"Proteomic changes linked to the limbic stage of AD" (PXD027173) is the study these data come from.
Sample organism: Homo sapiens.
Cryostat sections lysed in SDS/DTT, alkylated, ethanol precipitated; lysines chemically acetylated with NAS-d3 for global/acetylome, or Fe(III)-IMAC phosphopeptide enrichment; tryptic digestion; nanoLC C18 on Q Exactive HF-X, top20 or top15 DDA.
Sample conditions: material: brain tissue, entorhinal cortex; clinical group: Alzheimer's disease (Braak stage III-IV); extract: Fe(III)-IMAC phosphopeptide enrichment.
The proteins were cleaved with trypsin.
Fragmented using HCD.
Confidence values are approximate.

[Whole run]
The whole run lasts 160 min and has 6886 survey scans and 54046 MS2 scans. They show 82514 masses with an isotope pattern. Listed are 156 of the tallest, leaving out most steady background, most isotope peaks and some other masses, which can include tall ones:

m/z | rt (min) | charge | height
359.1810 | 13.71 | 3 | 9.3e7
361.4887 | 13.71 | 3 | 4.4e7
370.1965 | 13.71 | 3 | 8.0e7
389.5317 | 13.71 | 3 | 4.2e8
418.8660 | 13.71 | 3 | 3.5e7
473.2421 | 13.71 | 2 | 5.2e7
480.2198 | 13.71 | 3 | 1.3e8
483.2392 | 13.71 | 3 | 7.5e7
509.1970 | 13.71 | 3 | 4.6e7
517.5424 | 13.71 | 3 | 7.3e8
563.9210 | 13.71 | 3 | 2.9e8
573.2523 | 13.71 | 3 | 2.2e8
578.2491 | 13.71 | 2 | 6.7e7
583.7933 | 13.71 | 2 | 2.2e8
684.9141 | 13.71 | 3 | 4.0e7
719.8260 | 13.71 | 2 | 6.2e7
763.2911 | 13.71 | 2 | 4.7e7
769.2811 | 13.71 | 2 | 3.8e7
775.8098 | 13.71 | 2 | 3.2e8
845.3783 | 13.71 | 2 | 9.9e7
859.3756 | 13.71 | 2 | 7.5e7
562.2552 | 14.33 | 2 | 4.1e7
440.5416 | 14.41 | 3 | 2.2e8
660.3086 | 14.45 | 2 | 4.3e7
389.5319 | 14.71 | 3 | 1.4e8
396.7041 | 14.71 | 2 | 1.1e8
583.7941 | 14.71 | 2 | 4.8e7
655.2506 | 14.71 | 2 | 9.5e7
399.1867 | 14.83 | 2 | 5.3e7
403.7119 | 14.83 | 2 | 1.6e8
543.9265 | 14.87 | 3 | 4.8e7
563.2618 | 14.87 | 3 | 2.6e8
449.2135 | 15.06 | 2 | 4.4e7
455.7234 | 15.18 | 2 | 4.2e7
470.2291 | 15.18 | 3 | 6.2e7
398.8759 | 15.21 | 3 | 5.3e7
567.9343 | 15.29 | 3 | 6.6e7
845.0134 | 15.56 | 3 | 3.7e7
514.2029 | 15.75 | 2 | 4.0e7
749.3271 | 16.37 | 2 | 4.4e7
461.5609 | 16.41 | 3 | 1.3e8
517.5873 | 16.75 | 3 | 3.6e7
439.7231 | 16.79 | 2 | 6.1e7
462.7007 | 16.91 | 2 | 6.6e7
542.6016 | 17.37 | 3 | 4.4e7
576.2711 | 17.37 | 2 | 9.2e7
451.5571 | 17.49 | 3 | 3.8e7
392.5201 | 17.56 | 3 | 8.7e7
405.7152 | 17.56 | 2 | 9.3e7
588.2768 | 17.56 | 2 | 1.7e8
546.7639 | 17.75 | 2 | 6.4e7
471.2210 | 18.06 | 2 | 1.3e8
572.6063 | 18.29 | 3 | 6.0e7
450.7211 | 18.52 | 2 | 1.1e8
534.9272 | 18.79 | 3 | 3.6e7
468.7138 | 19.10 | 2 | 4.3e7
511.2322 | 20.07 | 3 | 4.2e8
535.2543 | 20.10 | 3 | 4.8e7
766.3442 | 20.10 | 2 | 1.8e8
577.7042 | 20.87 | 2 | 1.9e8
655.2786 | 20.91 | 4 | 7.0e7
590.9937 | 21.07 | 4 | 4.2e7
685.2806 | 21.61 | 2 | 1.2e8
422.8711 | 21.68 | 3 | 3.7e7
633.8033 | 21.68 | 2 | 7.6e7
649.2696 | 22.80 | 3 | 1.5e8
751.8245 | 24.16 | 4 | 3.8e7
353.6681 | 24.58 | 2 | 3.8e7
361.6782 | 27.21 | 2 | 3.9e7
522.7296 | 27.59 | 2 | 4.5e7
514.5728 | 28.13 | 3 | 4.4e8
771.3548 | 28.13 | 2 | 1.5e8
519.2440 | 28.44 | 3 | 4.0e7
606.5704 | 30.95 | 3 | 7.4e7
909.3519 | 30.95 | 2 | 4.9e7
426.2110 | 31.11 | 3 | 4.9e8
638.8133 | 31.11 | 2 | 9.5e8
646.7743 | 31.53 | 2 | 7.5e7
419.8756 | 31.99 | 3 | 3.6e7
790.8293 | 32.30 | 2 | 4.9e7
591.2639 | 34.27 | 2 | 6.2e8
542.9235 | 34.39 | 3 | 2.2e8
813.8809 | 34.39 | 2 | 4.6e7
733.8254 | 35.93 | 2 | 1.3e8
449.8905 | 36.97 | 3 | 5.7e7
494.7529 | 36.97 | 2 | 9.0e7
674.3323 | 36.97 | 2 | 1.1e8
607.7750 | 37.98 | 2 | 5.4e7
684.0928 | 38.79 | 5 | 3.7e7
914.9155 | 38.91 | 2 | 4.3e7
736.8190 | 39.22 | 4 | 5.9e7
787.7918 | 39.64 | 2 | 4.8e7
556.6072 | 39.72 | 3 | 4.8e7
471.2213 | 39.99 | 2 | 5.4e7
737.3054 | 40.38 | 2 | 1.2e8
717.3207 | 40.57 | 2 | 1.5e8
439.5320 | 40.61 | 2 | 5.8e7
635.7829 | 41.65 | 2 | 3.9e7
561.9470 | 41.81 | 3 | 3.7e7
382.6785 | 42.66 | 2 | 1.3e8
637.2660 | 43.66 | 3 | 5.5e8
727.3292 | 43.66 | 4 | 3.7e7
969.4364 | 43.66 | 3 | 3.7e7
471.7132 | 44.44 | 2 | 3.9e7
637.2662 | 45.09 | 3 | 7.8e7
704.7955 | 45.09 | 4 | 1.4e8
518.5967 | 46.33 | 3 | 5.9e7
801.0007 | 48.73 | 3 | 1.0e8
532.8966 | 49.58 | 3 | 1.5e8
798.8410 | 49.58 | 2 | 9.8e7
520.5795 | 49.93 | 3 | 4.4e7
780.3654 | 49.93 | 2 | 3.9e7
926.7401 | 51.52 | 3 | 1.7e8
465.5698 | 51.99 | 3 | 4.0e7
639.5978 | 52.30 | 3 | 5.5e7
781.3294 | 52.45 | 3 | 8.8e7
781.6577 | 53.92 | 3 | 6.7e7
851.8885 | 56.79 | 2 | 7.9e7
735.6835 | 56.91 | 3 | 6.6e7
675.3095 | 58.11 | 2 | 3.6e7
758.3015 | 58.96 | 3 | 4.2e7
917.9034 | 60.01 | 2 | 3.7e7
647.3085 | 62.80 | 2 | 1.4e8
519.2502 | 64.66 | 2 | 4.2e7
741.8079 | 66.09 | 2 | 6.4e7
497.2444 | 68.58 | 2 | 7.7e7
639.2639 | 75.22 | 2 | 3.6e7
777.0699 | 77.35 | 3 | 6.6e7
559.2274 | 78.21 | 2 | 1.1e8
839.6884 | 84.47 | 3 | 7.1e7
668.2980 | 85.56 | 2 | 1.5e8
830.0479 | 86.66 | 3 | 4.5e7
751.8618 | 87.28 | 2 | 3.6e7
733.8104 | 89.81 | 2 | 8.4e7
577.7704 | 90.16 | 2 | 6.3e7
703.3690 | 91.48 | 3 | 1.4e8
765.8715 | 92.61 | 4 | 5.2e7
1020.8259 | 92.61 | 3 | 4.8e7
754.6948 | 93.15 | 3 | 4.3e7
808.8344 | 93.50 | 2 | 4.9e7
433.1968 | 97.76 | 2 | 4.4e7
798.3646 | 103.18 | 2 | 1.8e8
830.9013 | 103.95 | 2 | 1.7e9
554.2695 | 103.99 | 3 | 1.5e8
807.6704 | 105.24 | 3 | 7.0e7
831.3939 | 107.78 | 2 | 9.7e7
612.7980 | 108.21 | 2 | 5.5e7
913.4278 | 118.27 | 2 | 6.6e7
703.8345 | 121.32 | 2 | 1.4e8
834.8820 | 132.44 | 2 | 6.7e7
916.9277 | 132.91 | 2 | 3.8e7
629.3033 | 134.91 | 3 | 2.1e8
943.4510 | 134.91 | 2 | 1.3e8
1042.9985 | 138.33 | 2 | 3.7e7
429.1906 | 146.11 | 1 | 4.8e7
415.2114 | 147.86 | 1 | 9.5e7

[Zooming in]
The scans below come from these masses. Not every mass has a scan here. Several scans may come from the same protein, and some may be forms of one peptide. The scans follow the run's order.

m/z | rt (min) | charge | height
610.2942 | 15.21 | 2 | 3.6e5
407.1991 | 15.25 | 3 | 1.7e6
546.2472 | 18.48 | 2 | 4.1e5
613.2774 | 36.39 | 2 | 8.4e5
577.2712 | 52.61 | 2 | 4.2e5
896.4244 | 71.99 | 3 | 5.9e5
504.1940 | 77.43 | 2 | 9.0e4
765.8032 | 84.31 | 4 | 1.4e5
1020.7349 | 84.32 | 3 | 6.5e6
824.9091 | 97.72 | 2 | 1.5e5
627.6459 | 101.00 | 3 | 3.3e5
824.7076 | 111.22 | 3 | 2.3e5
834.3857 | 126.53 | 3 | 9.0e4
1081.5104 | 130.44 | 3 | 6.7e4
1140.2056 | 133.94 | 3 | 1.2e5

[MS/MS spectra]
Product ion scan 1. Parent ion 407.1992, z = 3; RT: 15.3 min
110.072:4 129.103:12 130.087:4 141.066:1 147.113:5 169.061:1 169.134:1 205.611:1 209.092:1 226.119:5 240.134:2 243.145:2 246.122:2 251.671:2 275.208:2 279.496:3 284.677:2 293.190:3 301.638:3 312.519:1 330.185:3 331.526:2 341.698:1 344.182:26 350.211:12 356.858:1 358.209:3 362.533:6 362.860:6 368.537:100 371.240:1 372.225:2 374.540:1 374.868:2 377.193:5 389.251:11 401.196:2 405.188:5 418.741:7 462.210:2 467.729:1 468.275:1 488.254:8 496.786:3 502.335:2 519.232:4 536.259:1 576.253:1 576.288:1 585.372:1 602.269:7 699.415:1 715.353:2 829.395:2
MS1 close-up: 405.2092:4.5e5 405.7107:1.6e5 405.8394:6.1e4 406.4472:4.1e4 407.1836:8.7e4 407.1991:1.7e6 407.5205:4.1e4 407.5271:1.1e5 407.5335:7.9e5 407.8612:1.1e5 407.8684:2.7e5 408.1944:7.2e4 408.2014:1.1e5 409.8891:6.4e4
Peptide call: EGVHGGT(+79.97)LNKK
ID confidence: 99%
Protein: Isoform IIb of Profilin-2 (PFN2, P35080-2)
Matched peaks: 147.113: y1 +K, 275.208: y2 +K, 389.251: y3 +N, 502.335: y4 +L, 251.671: y4++, 467.729: y8++, 129.103: y1-H2O, 130.087: y1-NH3, 371.240: y3-H2O, 372.225: y3-NH3, 585.372: y5-H3PO4, 293.190: y5-H3PO4++, 699.415: y7-H3PO4, 350.211: y7-H3PO4++, 418.741: y8-H3PO4++, 468.275: y9-H3PO4++, 496.786: y10-H3PO4++, 169.061: b2-H2O, 405.188: b4-H2O, 462.210: b5-H2O, 519.232: b6-H2O, 488.254: b10-H3PO4++, 374.540: precursor-H3PO4+++, 401.196: precursor-H2O+++, 110.072: immonium H

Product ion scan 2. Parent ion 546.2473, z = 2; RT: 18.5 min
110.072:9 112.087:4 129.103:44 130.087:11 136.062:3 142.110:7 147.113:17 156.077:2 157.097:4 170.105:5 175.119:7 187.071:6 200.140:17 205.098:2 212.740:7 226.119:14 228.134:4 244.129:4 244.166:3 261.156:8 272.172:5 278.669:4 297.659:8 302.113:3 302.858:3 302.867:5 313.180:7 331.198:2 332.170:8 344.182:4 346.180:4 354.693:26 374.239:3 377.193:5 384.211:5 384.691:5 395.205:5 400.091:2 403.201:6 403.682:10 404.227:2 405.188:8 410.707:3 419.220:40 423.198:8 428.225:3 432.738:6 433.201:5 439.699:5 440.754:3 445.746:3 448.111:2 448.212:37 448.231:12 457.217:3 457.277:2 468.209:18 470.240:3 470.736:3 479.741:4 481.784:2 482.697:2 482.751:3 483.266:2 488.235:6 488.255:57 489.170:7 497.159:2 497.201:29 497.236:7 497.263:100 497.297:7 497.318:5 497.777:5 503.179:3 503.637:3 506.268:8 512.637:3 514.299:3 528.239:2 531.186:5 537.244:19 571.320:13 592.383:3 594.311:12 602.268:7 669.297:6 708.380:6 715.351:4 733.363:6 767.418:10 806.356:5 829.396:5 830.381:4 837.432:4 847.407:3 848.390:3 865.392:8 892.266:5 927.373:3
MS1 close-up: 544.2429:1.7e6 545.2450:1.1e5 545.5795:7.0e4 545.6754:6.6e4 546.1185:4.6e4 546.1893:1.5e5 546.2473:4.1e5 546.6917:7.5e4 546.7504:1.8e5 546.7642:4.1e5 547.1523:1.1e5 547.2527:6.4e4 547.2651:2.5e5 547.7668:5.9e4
Relative to scan 1, this peptide measures about 128.10 Da lighter. The peaks in common include that scan's y1. Shifted by that mass, divided by the ion's charge: that scan's y3 to 261.156 (y2 here), y4 to 374.239 (y3 here), y8++ to 403.682 (y7++ here).
Peptide call: EGVHGGT(+79.97)LNK
ID confidence: 99%
Protein: Isoform IIb of Profilin-2 (PFN2, P35080-2)
Matched peaks: 147.113: y1 +K, 261.156: y2 +N, 374.239: y3 +L, 669.297: y6 +GGT(+79.97), 806.356: y7 +H, 403.682: y7++, 187.071: b2 +EG, 423.198: b4 +VH, 537.244: b6 +GG, 129.103: y1-H2O, 130.087: y1-NH3, 244.129: y2-NH3, 457.277: y4-H3PO4, 514.299: y5-H3PO4, 571.320: y6-H3PO4, 708.380: y7-H3PO4, 354.693: y7-H3PO4++, 404.227: y8-H3PO4++, 432.738: y9-H3PO4++, 405.188: b4-H2O, 733.363: b8-H3PO4, 847.407: b9-H3PO4, 927.373: b9-H2O, 395.205: a4, 497.263: precursor-H3PO4++, 110.072: immonium H

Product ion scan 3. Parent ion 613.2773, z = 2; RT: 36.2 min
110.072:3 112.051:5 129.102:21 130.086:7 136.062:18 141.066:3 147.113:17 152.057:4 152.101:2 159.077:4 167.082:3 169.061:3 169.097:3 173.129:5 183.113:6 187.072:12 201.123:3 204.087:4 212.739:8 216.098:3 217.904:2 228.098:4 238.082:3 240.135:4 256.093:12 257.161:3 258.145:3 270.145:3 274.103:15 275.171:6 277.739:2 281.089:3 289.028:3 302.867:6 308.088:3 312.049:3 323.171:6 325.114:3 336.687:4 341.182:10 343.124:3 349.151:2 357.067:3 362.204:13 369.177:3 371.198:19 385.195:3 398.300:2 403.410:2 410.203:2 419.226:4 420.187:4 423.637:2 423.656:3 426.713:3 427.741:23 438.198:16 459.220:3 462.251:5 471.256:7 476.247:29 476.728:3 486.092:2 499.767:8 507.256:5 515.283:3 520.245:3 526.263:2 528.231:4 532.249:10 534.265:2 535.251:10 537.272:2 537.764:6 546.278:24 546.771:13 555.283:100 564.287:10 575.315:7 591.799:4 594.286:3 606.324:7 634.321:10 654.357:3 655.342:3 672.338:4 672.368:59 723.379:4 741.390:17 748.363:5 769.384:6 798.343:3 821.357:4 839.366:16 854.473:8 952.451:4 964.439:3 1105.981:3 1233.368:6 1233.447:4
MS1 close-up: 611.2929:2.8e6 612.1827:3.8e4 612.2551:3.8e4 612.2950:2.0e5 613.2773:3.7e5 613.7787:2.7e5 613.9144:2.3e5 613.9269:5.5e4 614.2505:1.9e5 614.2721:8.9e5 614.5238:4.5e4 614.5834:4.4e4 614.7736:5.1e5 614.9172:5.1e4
Peptide call: EGSLS(+79.97)PVNSQK
ID confidence: 99%
Protein: E3 ubiquitin-protein ligase HECW1 (HECW1, Q76N89)
Matched peaks: 147.113: y1 +K, 275.171: y2 +Q, 362.204: y3 +S, 476.247: y4 +N, 575.315: y5 +V, 672.368: y6 +P, 336.687: y6++, 839.366: y7 +S(+79.97), 420.187: y7++, 952.451: y8 +L, 476.728: y8++, 520.245: y9++ +S, 187.072: b2 +EG, 274.103: b3 +S, 129.102: y1-H2O, 130.086: y1-NH3, 257.161: y2-H2O, 258.145: y2-NH3, 459.220: y4-NH3, 654.357: y6-H2O, 655.342: y6-NH3, 741.390: y7-H3PO4, 821.357: y7-H2O, 371.198: y7-H3PO4++, 854.473: y8-H3PO4, 427.741: y8-H3PO4++, 471.256: y9-H3PO4++, 499.767: y10-H3PO4++, 169.061: b2-H2O, 256.093: b3-H2O, 369.177: b4-H2O, 159.077: a2, 564.287: precursor-H3PO4++, 173.129: SL-CO internal, 183.113: SL-H2O internal, 201.123: SL internal, 216.098: SQ internal, 281.089: LS(+79.97) internal, 526.263: PVNSQ internal

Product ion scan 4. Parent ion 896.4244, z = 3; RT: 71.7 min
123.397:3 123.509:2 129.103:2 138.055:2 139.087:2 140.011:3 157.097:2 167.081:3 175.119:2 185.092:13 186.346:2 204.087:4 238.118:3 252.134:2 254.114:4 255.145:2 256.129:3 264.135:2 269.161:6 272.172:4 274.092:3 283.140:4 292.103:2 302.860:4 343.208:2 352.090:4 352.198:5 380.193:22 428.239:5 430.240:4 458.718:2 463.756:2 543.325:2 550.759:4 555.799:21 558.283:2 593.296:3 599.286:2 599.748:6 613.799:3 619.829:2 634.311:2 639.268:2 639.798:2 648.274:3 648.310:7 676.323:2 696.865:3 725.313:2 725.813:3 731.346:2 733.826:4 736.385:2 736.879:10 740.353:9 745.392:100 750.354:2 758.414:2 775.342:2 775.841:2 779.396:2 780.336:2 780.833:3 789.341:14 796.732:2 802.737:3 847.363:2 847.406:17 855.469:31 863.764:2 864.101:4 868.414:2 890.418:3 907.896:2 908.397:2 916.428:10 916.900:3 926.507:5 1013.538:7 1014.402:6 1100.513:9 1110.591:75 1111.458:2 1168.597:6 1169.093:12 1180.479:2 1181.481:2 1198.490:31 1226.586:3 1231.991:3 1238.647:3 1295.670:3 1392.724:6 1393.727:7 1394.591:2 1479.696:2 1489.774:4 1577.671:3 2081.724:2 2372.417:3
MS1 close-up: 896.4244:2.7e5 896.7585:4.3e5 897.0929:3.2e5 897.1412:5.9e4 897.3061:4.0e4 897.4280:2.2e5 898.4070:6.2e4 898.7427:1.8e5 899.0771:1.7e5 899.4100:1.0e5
Peptide call: SPS(+79.97)PPTQHTGQPPGQPSAPSQLSAPR
ID confidence: 85%
Also possible: S(+79.97)PSPPTQHTGQPPGQPSAPSQLSAPR (10%)
These differ only in where the modification sits.
Protein: Rho GTPase-activating protein 17 (ARHGAP17, Q68EM7)
Matched peaks, assuming the first: 175.119: y1 +R, 272.172: y2 +P, 343.208: y3 +A, 430.240: y4 +S, 543.325: y5 +L, 758.414: y7 +SQ, 855.469: y8 +P, 428.239: y8++, 926.507: y9 +A, 463.756: y9++, 1013.538: y10 +S, 1110.591: y11 +P, 555.799: y11++, 1238.647: y12 +Q, 619.829: y12++, 1295.670: y13 +G, 1392.724: y14 +P, 696.865: y14++, 1489.774: y15 +P, 745.392: y15++, 1168.597: y23++, 779.396: y23+++, 185.092: b2 +SP, 352.090: b3 +S(+79.97), 1198.490: b11, 599.748: b11++, 648.274: b12++ +P, 725.313: b14++ +PG, 1577.671: b15 +Q, 789.341: b15++, 916.900: b18++ +PSA, 255.145: y2-NH3, 736.385: y15-H2O++, 736.879: y15-NH3++, 167.081: b2-H2O, 254.114: b3-H3PO4, 1100.513: b11-H3PO4, 1180.479: b11-H2O, 550.759: b11-H3PO4++, 599.286: b12-H3PO4++, 639.268: b12-H2O++, 676.323: b14-H3PO4++, 1479.696: b15-H3PO4, 740.353: b15-H3PO4++, 780.336: b15-H2O++, 780.833: b15-NH3++, 907.896: b18-H2O++, 908.397: b18-NH3++, 157.097: a2, 863.764: precursor-H3PO4+++, 890.418: precursor-H2O+++, 238.118: PSA-H2O internal, 252.134: PPG internal, 256.129: PSA internal, 283.140: GQP internal, 380.193: GQPP internal, 725.813: b14++ 13C, 864.101: precursor-H3PO4+++ 13C, 1169.093: y23++ 13C, 1181.481: b11-H2O 13C, 1393.727: y14 13C

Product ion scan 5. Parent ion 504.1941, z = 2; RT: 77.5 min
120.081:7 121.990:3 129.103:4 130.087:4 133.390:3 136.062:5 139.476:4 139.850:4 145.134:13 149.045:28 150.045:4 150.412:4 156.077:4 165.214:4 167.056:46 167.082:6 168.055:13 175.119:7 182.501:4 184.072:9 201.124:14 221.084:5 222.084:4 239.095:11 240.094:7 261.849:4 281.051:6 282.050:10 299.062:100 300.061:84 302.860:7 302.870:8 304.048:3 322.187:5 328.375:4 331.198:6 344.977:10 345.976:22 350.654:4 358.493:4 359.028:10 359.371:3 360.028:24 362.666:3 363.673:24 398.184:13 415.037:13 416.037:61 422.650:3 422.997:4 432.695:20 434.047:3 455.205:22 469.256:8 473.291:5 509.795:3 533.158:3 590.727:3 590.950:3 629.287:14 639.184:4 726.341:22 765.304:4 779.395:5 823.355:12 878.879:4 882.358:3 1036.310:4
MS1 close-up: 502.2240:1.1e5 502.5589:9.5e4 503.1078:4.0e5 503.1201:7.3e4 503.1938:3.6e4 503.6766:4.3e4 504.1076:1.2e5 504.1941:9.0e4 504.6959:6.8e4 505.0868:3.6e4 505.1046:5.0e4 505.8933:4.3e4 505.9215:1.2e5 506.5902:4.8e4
Peptide call: NS(+79.97)PC(+57.02)FFR
ID confidence: 99%
Protein: Isoform PDE4B3 of 3',5'-cyclic-AMP phosphodiesterase 4B (PDE4B, Q07343-3)
Matched peaks: 175.119: y1 +R, 322.187: y2 +F, 469.256: y3 +F, 629.287: y4 +C(+57.02), 726.341: y5 +P, 363.673: y5++, 282.050: b2 +NS(+79.97), 398.184: y6-H3PO4++, 184.072: b2-H3PO4, 455.205: precursor-H3PO4++, 120.081: immonium F

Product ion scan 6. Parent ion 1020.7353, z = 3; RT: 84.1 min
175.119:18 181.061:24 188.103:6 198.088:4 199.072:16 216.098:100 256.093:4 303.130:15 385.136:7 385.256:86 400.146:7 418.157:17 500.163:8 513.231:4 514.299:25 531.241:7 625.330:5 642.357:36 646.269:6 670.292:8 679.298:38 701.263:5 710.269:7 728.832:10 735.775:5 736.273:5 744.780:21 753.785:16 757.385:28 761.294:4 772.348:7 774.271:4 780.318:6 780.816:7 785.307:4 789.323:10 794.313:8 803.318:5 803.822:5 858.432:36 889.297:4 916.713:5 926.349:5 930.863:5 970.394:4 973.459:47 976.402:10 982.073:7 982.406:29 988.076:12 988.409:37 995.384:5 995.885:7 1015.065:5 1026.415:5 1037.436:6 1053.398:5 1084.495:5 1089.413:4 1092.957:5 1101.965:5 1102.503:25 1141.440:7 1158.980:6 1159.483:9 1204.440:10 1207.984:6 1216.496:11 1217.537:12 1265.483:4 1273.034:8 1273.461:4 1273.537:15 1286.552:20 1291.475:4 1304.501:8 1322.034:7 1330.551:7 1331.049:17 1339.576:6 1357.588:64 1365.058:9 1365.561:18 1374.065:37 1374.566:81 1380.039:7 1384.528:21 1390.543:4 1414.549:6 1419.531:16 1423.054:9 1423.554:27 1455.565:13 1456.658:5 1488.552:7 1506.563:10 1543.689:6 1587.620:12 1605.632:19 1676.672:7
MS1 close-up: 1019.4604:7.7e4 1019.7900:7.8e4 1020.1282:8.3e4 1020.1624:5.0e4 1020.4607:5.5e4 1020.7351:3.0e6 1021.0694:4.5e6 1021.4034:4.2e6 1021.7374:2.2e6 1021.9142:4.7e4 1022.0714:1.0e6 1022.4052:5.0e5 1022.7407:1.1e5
Peptide call: SQSDLDDQHDYDSVAS(+79.97)DEDTDQEPLR
ID confidence: 99%
Protein: ARF GTPase-activating protein GIT1 (GIT1, Q9Y2X7)
Matched peaks: 175.119: y1 +R, 385.256: y3 +PL, 514.299: y4 +E, 642.357: y5 +Q, 757.385: y6 +D, 858.432: y7 +T, 973.459: y8 +D, 1102.503: y9 +E, 1217.537: y10 +D, 1384.528: y11 +S(+79.97), 1455.565: y12 +A, 1265.483: y21++, 1322.034: y22++ +L, 1423.054: y24++ +SD, 216.098: b2 +SQ, 303.130: b3 +S, 418.157: b4 +D, 531.241: b5 +L, 646.269: b6 +D, 761.294: b7 +D, 1026.415: b9 +QH, 1141.440: b10 +D, 1304.501: b11 +Y, 1419.531: b12 +D, 710.269: b12++, 1506.563: b13 +S, 753.785: b13++, 1605.632: b14 +V, 803.318: b14++, 1676.672: b15 +A, 625.330: y5-NH3, 1084.495: y9-H2O, 1286.552: y11-H3PO4, 1357.588: y12-H3PO4, 679.298: y12-H3PO4++, 1456.658: y13-H3PO4, 728.832: y13-H3PO4++, 1543.689: y14-H3PO4, 772.348: y14-H3PO4++, 1037.436: y18-H3PO4++, 1158.980: y20-H3PO4++, 1216.496: y21-H3PO4++, 1273.034: y22-H3PO4++, 1330.551: y23-H3PO4++, 1374.065: y24-H3PO4++, 1414.549: y24-NH3++, 198.088: b2-H2O, 199.072: b2-NH3, 400.146: b4-H2O, 513.231: b5-H2O, 701.263: b12-H2O++, 1488.552: b13-H2O, 744.780: b13-H2O++, 1587.620: b14-H2O, 794.313: b14-H2O++, 930.863: b17-H3PO4++, 995.384: b18-H3PO4++, 188.103: a2, 988.076: precursor-H3PO4+++, 1015.065: precursor-NH3+++, 803.822: b14++ 13C, 988.409: precursor-H3PO4+++ 13C, 995.885: b18-H3PO4++ 13C, 1159.483: y20-H3PO4++ 13C, 1273.537: y22-H3PO4++ 13C, 1331.049: y23-H3PO4++ 13C, 1374.566: y24-H3PO4++ 13C, 1423.554: y24++ 13C

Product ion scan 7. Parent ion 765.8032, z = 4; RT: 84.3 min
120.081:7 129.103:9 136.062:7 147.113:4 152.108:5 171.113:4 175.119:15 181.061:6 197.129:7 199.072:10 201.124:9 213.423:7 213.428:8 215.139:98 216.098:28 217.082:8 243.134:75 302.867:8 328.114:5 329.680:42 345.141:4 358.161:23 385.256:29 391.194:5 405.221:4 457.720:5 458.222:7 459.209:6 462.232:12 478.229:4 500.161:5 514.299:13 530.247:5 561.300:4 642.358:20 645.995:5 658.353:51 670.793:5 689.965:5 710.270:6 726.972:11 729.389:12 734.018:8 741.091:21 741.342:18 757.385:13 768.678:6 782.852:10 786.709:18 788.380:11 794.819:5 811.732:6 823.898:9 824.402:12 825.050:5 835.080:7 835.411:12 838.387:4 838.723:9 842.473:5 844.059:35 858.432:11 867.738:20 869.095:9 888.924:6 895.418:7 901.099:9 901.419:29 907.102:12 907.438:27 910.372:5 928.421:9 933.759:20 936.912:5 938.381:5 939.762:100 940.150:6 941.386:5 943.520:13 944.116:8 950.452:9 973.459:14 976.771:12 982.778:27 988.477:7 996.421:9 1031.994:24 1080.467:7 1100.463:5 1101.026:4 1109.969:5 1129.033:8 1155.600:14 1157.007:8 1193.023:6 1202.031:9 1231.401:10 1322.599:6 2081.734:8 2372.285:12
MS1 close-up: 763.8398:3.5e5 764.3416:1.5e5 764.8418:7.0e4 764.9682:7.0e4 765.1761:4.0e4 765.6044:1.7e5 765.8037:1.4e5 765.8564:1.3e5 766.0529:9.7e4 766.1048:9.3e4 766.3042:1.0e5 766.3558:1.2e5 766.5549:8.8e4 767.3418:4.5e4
Peptide call: SQSDLDDQHDYDSVAS(+79.97)DEDTDQEPLR
ID confidence: 40%
Also possible: SQSDLDDQHDYDS(+79.97)VASDEDTDQEPLR (30%); SQS(+79.97)DLDDQHDYDSVASDEDTDQEPLR (10%); SQSDLDDQHDY(+79.97)DSVASDEDTDQEPLR (5%)
These differ only in where the modification sits.
Protein: ARF GTPase-activating protein GIT1 (GIT1, Q9Y2X7)
Matched peaks, assuming the first: 175.119: y1 +R, 385.256: y3 +PL, 514.299: y4 +E, 642.358: y5 +Q, 757.385: y6 +D, 858.432: y7 +T, 973.459: y8 +D, 216.098: b2 +SQ, 710.270: b12++, 478.229: y8-H2O++, 199.072: b2-NH3

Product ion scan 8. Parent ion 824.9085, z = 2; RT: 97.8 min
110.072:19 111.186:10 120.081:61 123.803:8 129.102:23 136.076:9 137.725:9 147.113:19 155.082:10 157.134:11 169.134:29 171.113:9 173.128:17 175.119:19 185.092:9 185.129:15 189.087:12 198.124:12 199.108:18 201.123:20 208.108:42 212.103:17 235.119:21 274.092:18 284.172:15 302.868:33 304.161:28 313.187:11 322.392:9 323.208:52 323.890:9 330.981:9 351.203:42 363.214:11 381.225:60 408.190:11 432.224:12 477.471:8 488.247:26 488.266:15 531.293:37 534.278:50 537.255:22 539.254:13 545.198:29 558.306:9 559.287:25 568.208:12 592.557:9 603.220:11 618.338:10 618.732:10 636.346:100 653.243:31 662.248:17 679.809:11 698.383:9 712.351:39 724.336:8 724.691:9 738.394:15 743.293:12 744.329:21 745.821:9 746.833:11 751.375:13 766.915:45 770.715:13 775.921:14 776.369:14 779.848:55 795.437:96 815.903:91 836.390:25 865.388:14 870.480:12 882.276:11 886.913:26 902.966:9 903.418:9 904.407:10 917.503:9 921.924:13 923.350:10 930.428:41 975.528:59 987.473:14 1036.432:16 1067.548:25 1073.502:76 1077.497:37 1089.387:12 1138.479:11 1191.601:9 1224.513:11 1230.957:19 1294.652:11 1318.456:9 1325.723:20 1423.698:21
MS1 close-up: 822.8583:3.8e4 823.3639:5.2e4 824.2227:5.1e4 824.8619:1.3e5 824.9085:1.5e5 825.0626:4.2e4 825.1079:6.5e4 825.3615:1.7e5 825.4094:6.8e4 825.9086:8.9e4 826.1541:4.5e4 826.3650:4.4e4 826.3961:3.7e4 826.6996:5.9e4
Peptide call: QPPGPVPT(+79.97)PPLPSER
ID confidence: 99%
Protein: ARF GTPase-activating protein GIT1 (GIT1, Q9Y2X7)
Matched peaks: 175.119: y1 +R, 304.161: y2 +E, 488.247: y4 +PS, 698.383: y6 +PL, 795.437: y7 +P, 1073.502: y9 +PT(+79.97), 537.255: y9++, 1423.698: y13, 712.351: y13++, 975.528: y9-H3PO4, 488.266: y9-H3PO4++, 1325.723: y13-H3PO4, 208.108: b2-H2O, 558.306: b6-H2O, 559.287: b6-NH3, 198.124: a2, 775.921: precursor-H3PO4++, 815.903: precursor-H2O++, 351.203: PGPV internal

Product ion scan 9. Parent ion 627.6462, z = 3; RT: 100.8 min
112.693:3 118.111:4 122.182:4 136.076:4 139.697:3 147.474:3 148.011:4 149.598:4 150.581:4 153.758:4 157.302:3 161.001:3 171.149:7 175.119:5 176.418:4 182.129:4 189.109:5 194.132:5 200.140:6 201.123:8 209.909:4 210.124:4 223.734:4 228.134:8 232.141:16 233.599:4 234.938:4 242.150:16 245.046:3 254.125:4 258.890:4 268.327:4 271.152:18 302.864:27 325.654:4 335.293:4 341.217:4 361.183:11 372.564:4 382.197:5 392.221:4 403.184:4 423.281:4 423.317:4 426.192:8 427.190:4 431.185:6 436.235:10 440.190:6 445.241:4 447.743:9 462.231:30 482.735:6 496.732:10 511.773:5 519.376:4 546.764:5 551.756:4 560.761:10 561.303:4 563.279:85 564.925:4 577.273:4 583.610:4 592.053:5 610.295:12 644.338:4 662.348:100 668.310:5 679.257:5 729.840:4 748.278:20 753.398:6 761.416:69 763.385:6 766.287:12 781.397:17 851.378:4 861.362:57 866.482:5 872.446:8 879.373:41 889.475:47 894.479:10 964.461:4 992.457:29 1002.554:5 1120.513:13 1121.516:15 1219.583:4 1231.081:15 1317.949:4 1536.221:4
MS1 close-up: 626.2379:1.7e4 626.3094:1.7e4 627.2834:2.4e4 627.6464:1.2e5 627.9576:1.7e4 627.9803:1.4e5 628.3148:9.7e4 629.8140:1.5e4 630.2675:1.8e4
Peptide call: NRPS(+79.97)SGSLIQVVTTEGR
ID confidence: 60%
Also possible: NRPSS(+79.97)GSLIQVVTTEGR (40%)
These differ only in where the modification sits.
Protein: Dihydropteridine reductase (QDPR, P09417)
Matched peaks, assuming the first: 175.119: y1 +R, 232.141: y2 +G, 361.183: y3 +E, 462.231: y4 +T, 563.279: y5 +T, 662.348: y6 +V, 761.416: y7 +V, 889.475: y8 +Q, 445.241: y8++, 1002.554: y9 +I, 271.152: b2 +NR, 679.257: b6, 766.287: b7 +S, 879.373: b8 +L, 440.190: b8++, 992.457: b9 +I, 496.732: b9++, 1120.513: b10 +Q, 560.761: b10++, 1219.583: b11 +V, 610.295: b11++, 644.338: y6-H2O, 872.446: y8-NH3, 436.235: y8-H2O++, 254.125: b2-NH3, 668.310: b7-H3PO4, 748.278: b7-H2O, 781.397: b8-H3PO4, 861.362: b8-H2O, 431.185: b8-H2O++, 894.479: b9-H3PO4, 447.743: b9-H3PO4++, 511.773: b10-H3PO4++, 551.756: b10-H2O++, 561.303: b11-H3PO4++, 851.378: a8, 964.461: a9, 200.140: QV-CO internal, 201.123: SL internal, 228.134: QV internal, 242.150: IQ internal, 341.217: IQV internal, 1121.516: b10 13C

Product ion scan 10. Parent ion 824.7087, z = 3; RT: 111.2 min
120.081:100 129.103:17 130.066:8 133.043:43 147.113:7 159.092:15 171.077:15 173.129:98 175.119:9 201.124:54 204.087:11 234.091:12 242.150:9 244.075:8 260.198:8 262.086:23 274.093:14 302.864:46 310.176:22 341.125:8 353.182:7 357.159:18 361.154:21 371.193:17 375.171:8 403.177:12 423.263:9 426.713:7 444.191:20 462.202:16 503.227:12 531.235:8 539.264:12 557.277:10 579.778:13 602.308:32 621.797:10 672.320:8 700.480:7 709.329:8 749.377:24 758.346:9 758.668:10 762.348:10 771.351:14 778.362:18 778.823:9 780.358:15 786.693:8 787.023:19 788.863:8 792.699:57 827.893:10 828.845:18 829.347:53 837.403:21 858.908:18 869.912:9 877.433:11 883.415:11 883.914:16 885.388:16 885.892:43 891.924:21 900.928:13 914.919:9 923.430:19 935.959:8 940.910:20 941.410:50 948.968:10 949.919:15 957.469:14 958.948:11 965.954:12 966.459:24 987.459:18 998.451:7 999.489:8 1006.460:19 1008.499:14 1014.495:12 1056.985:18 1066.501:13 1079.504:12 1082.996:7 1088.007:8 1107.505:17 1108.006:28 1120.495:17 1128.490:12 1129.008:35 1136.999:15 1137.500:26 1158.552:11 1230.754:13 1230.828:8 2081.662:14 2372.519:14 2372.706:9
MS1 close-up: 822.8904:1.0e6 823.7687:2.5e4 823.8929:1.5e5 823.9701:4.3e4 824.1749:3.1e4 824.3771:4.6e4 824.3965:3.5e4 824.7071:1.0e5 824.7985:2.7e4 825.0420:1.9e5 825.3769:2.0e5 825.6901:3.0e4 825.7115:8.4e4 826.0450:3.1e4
Peptide call: SIC(+57.02)TLQITDT(+79.97)TGSHQFPAMQR
ID confidence: 35%
Also possible: SIC(+57.02)TLQIT(+79.97)DTTGSHQFPAMQR (35%); SIC(+57.02)TLQITDTT(+79.97)GSHQFPAMQR (25%)
These differ only in where the modification sits.
Protein: GTP-binding protein Di-Ras2 (DIRAS2, Q96HU8)
Matched peaks, assuming the first: 175.119: y1 +R, 602.308: y5, 749.377: y6 +F, 877.433: y7 +Q, 1014.495: y8 +H, 1158.552: y10 +GS, 579.778: y10++, 828.845: y14++, 885.388: y15++ +I, 201.124: b2 +SI, 361.154: b3 +C(+57.02), 462.202: b4 +T, 940.910: y16-NH3++, 444.191: b4-H2O, 557.277: b5-H2O, 173.129: a2, 357.159: IC(+57.02)T-H2O internal, 375.171: IC(+57.02)T internal, 503.227: C(+57.02)TLQ internal, 120.081: immonium F, 133.043: immonium C(cam)

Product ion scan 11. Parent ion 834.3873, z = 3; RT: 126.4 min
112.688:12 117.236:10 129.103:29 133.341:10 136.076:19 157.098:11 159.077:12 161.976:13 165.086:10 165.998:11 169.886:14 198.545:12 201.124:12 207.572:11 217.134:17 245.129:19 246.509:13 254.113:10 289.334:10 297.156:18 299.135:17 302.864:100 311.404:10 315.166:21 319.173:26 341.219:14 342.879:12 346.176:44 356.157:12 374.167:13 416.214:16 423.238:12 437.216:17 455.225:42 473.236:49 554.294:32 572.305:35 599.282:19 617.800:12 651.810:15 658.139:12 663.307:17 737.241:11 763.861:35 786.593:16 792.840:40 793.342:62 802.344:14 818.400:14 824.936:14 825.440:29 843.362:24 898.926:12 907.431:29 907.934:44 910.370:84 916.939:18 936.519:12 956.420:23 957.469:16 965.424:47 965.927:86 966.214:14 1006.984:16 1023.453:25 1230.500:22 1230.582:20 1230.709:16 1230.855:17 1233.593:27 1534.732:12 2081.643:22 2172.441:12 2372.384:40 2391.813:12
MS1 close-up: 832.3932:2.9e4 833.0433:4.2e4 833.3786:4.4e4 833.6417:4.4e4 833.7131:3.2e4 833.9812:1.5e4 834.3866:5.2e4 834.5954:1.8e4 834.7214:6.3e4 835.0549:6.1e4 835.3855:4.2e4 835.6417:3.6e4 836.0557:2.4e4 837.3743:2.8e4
Peptide call: GVSASAVPFTPSS(+79.97)PLLSC(+57.02)SQEGSR
ID confidence: 95%
Protein: ARF GTPase-activating protein GIT1 (GIT1, Q9Y2X7)
Matched peaks: 319.173: y3 +GSR, 663.307: y6 +SQE, 910.370: y8 +SC(+57.02), 1023.453: y9 +L, 1233.593: y11 +PL, 792.840: y14++ +PSS(+79.97), 843.362: y15++ +T, 965.424: y17++ +PF, 157.098: b2 +GV, 315.166: b4 +SA, 473.236: b6 +SA, 572.305: b7 +V, 651.810: y12-H3PO4++, 956.420: y17-H2O++, 297.156: b4-H2O, 455.225: b6-H2O, 554.294: b7-H2O, 129.103: a2, 346.176: PFT internal, 793.342: y14++ 13C, 965.927: y17++ 13C

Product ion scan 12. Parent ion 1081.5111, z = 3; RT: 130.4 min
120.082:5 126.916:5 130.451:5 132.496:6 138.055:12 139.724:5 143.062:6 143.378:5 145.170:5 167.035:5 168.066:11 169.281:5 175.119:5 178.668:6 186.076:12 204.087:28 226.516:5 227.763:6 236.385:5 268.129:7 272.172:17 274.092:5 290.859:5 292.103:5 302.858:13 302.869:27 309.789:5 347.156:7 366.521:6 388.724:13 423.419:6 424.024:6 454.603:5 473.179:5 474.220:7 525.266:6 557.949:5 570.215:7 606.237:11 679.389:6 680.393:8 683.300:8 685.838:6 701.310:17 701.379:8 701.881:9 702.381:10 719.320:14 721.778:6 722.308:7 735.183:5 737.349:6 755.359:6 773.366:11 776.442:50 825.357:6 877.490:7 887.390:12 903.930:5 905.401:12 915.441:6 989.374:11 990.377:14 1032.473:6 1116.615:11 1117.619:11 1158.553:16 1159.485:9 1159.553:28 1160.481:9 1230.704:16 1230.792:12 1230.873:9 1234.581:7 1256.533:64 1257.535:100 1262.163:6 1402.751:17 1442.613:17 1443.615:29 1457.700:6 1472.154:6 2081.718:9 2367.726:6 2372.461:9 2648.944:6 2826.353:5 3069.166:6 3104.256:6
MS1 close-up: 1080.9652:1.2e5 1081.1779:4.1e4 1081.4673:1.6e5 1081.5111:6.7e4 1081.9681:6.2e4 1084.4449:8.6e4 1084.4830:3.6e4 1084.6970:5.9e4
Peptide call: GTTPSDLTPDDS(+79.97)PLQSFPTSPAATPPPAPAAR isolated at M+2
ID confidence: 55%
Also possible: GTTPSDLTPDDSPLQS(+79.97)FPTSPAATPPPAPAAR isolated at M+2 (25%); GTTPSDLTPDDSPLQSFPTS(+79.97)PAATPPPAPAAR isolated at M+2 (10%)
These differ only in where the modification sits.
Protein: Junctophilin-3 (JPH3, Q8WXH2)
Matched peaks, assuming the first: 175.119: y1 +R, 679.389: y7, 776.442: y8 +P, 388.724: y8++, 877.490: y9 +T, 1116.615: y12 +PAA, 701.379: y15++ +PTS, 1234.581: y24++, 773.366: b8, 755.359: b8-H2O, 2826.353: b29-H3PO4, 120.082: immonium F, 680.393: y7 13C, 701.881: y15++ 13C, 702.381: y15++ 13C2, 1117.619: y12 13C

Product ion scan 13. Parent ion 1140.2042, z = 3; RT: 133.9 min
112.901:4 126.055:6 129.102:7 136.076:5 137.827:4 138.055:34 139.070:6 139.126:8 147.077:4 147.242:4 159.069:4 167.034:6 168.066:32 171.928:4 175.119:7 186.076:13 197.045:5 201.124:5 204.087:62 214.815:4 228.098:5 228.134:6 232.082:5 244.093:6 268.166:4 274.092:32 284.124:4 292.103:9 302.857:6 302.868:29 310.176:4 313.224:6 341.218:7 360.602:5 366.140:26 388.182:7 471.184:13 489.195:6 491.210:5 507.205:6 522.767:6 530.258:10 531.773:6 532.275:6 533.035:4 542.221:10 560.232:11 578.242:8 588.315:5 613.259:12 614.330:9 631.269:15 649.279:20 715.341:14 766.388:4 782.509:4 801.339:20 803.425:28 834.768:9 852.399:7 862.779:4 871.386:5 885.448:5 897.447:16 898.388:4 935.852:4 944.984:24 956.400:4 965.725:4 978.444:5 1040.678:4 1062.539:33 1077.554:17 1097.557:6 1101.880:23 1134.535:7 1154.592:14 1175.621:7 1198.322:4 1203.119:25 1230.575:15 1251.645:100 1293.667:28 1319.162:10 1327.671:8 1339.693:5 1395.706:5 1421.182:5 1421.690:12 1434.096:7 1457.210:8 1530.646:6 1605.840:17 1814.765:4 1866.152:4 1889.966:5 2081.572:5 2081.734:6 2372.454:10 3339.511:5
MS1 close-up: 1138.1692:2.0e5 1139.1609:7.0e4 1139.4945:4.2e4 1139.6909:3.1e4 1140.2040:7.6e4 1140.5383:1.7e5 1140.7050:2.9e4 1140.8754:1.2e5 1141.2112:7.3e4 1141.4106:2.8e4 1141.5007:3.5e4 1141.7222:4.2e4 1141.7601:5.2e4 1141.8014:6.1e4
Peptide call: SSSSSAAAST(+79.97)PPPGPPAPADPLGYLPLHGGYQYK
ID confidence: 70%
Also possible: SSSSSAAAS(+79.97)TPPPGPPAPADPLGYLPLHGGYQYK (15%)
These differ only in where the modification sits.
Protein: Putative RNA-binding protein 15B (RBM15B, Q8NDT2)
Matched peaks, assuming the first: 310.176: y2 +YK, 715.341: y6, 852.399: y7 +H, 1062.539: y9 +PL, 531.773: y9++, 1175.621: y10 +L, 588.315: y10++, 1395.706: y12 +GY, 1605.840: y14 +PL, 803.425: y14++, 944.984: y17++ +PAD, 1077.554: y20++ +PPA, 1154.592: y22++ +PG, 1203.119: y23++ +P, 1251.645: y24++ +P, 1421.182: y27++ +AST(+79.97), 507.205: b6, 578.242: b7 +A, 649.279: b8 +A, 1530.646: b17, 129.102: y1-H2O, 1097.557: y21-NH3++, 244.093: b3-H2O, 489.195: b6-H2O, 560.232: b7-H2O, 631.269: b8-H2O, 147.077: a2, 1134.535: precursor-NH3+++, 268.166: PLG internal, 284.124: PAD internal, 136.076: immonium Y, 532.275: y9++ 13C, 1421.690: y27++ 13C

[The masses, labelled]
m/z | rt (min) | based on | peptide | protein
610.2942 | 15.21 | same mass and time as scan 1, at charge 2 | EGVHGGT(+79.97)LNKK | PFN2
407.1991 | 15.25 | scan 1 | EGVHGGT(+79.97)LNKK | PFN2
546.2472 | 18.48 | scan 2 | EGVHGGT(+79.97)LNK | PFN2
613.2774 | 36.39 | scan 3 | EGSLS(+79.97)PVNSQK | HECW1
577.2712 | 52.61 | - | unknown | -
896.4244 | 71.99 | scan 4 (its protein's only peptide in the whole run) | SPS(+79.97)PPTQHTGQPPGQPSAPSQLSAPR (site uncertain) | ARHGAP17 (rests on one peptide)
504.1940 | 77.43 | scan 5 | NS(+79.97)PC(+57.02)FFR | PDE4B
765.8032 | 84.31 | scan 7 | SQSDLDDQHDYDSVAS(+79.97)DEDTDQEPLR (site uncertain) | GIT1
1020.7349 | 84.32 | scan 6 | SQSDLDDQHDYDSVAS(+79.97)DEDTDQEPLR | GIT1
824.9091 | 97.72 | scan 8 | QPPGPVPT(+79.97)PPLPSER | GIT1
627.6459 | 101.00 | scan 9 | NRPS(+79.97)SGSLIQVVTTEGR (site uncertain) | QDPR
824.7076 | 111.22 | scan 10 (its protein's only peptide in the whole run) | SIC(+57.02)TLQITDT(+79.97)TGSHQFPAMQR (site uncertain) | DIRAS2 (rests on one peptide)
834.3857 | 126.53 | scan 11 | GVSASAVPFTPSS(+79.97)PLLSC(+57.02)SQEGSR | GIT1
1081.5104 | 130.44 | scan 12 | GTTPSDLTPDDS(+79.97)PLQSFPTSPAATPPPAPAAR isolated at M+2 (site uncertain) | JPH3
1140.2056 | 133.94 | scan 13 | SSSSSAAAST(+79.97)PPPGPPAPADPLGYLPLHGGYQYK (site uncertain) | RBM15B

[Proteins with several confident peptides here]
- Scans 1 and 2: 2 peptides of Isoform IIb of Profilin-2 (PFN2, P35080-2). These scans cover residues 117-127 of its 140 residues.
- Scans 6, 7, 8 and 11: 3 peptides of ARF GTPase-activating protein GIT1 (GIT1, Q9Y2X7). These scans cover residues 373-398, 473-487 and 559-582 of its 761 residues.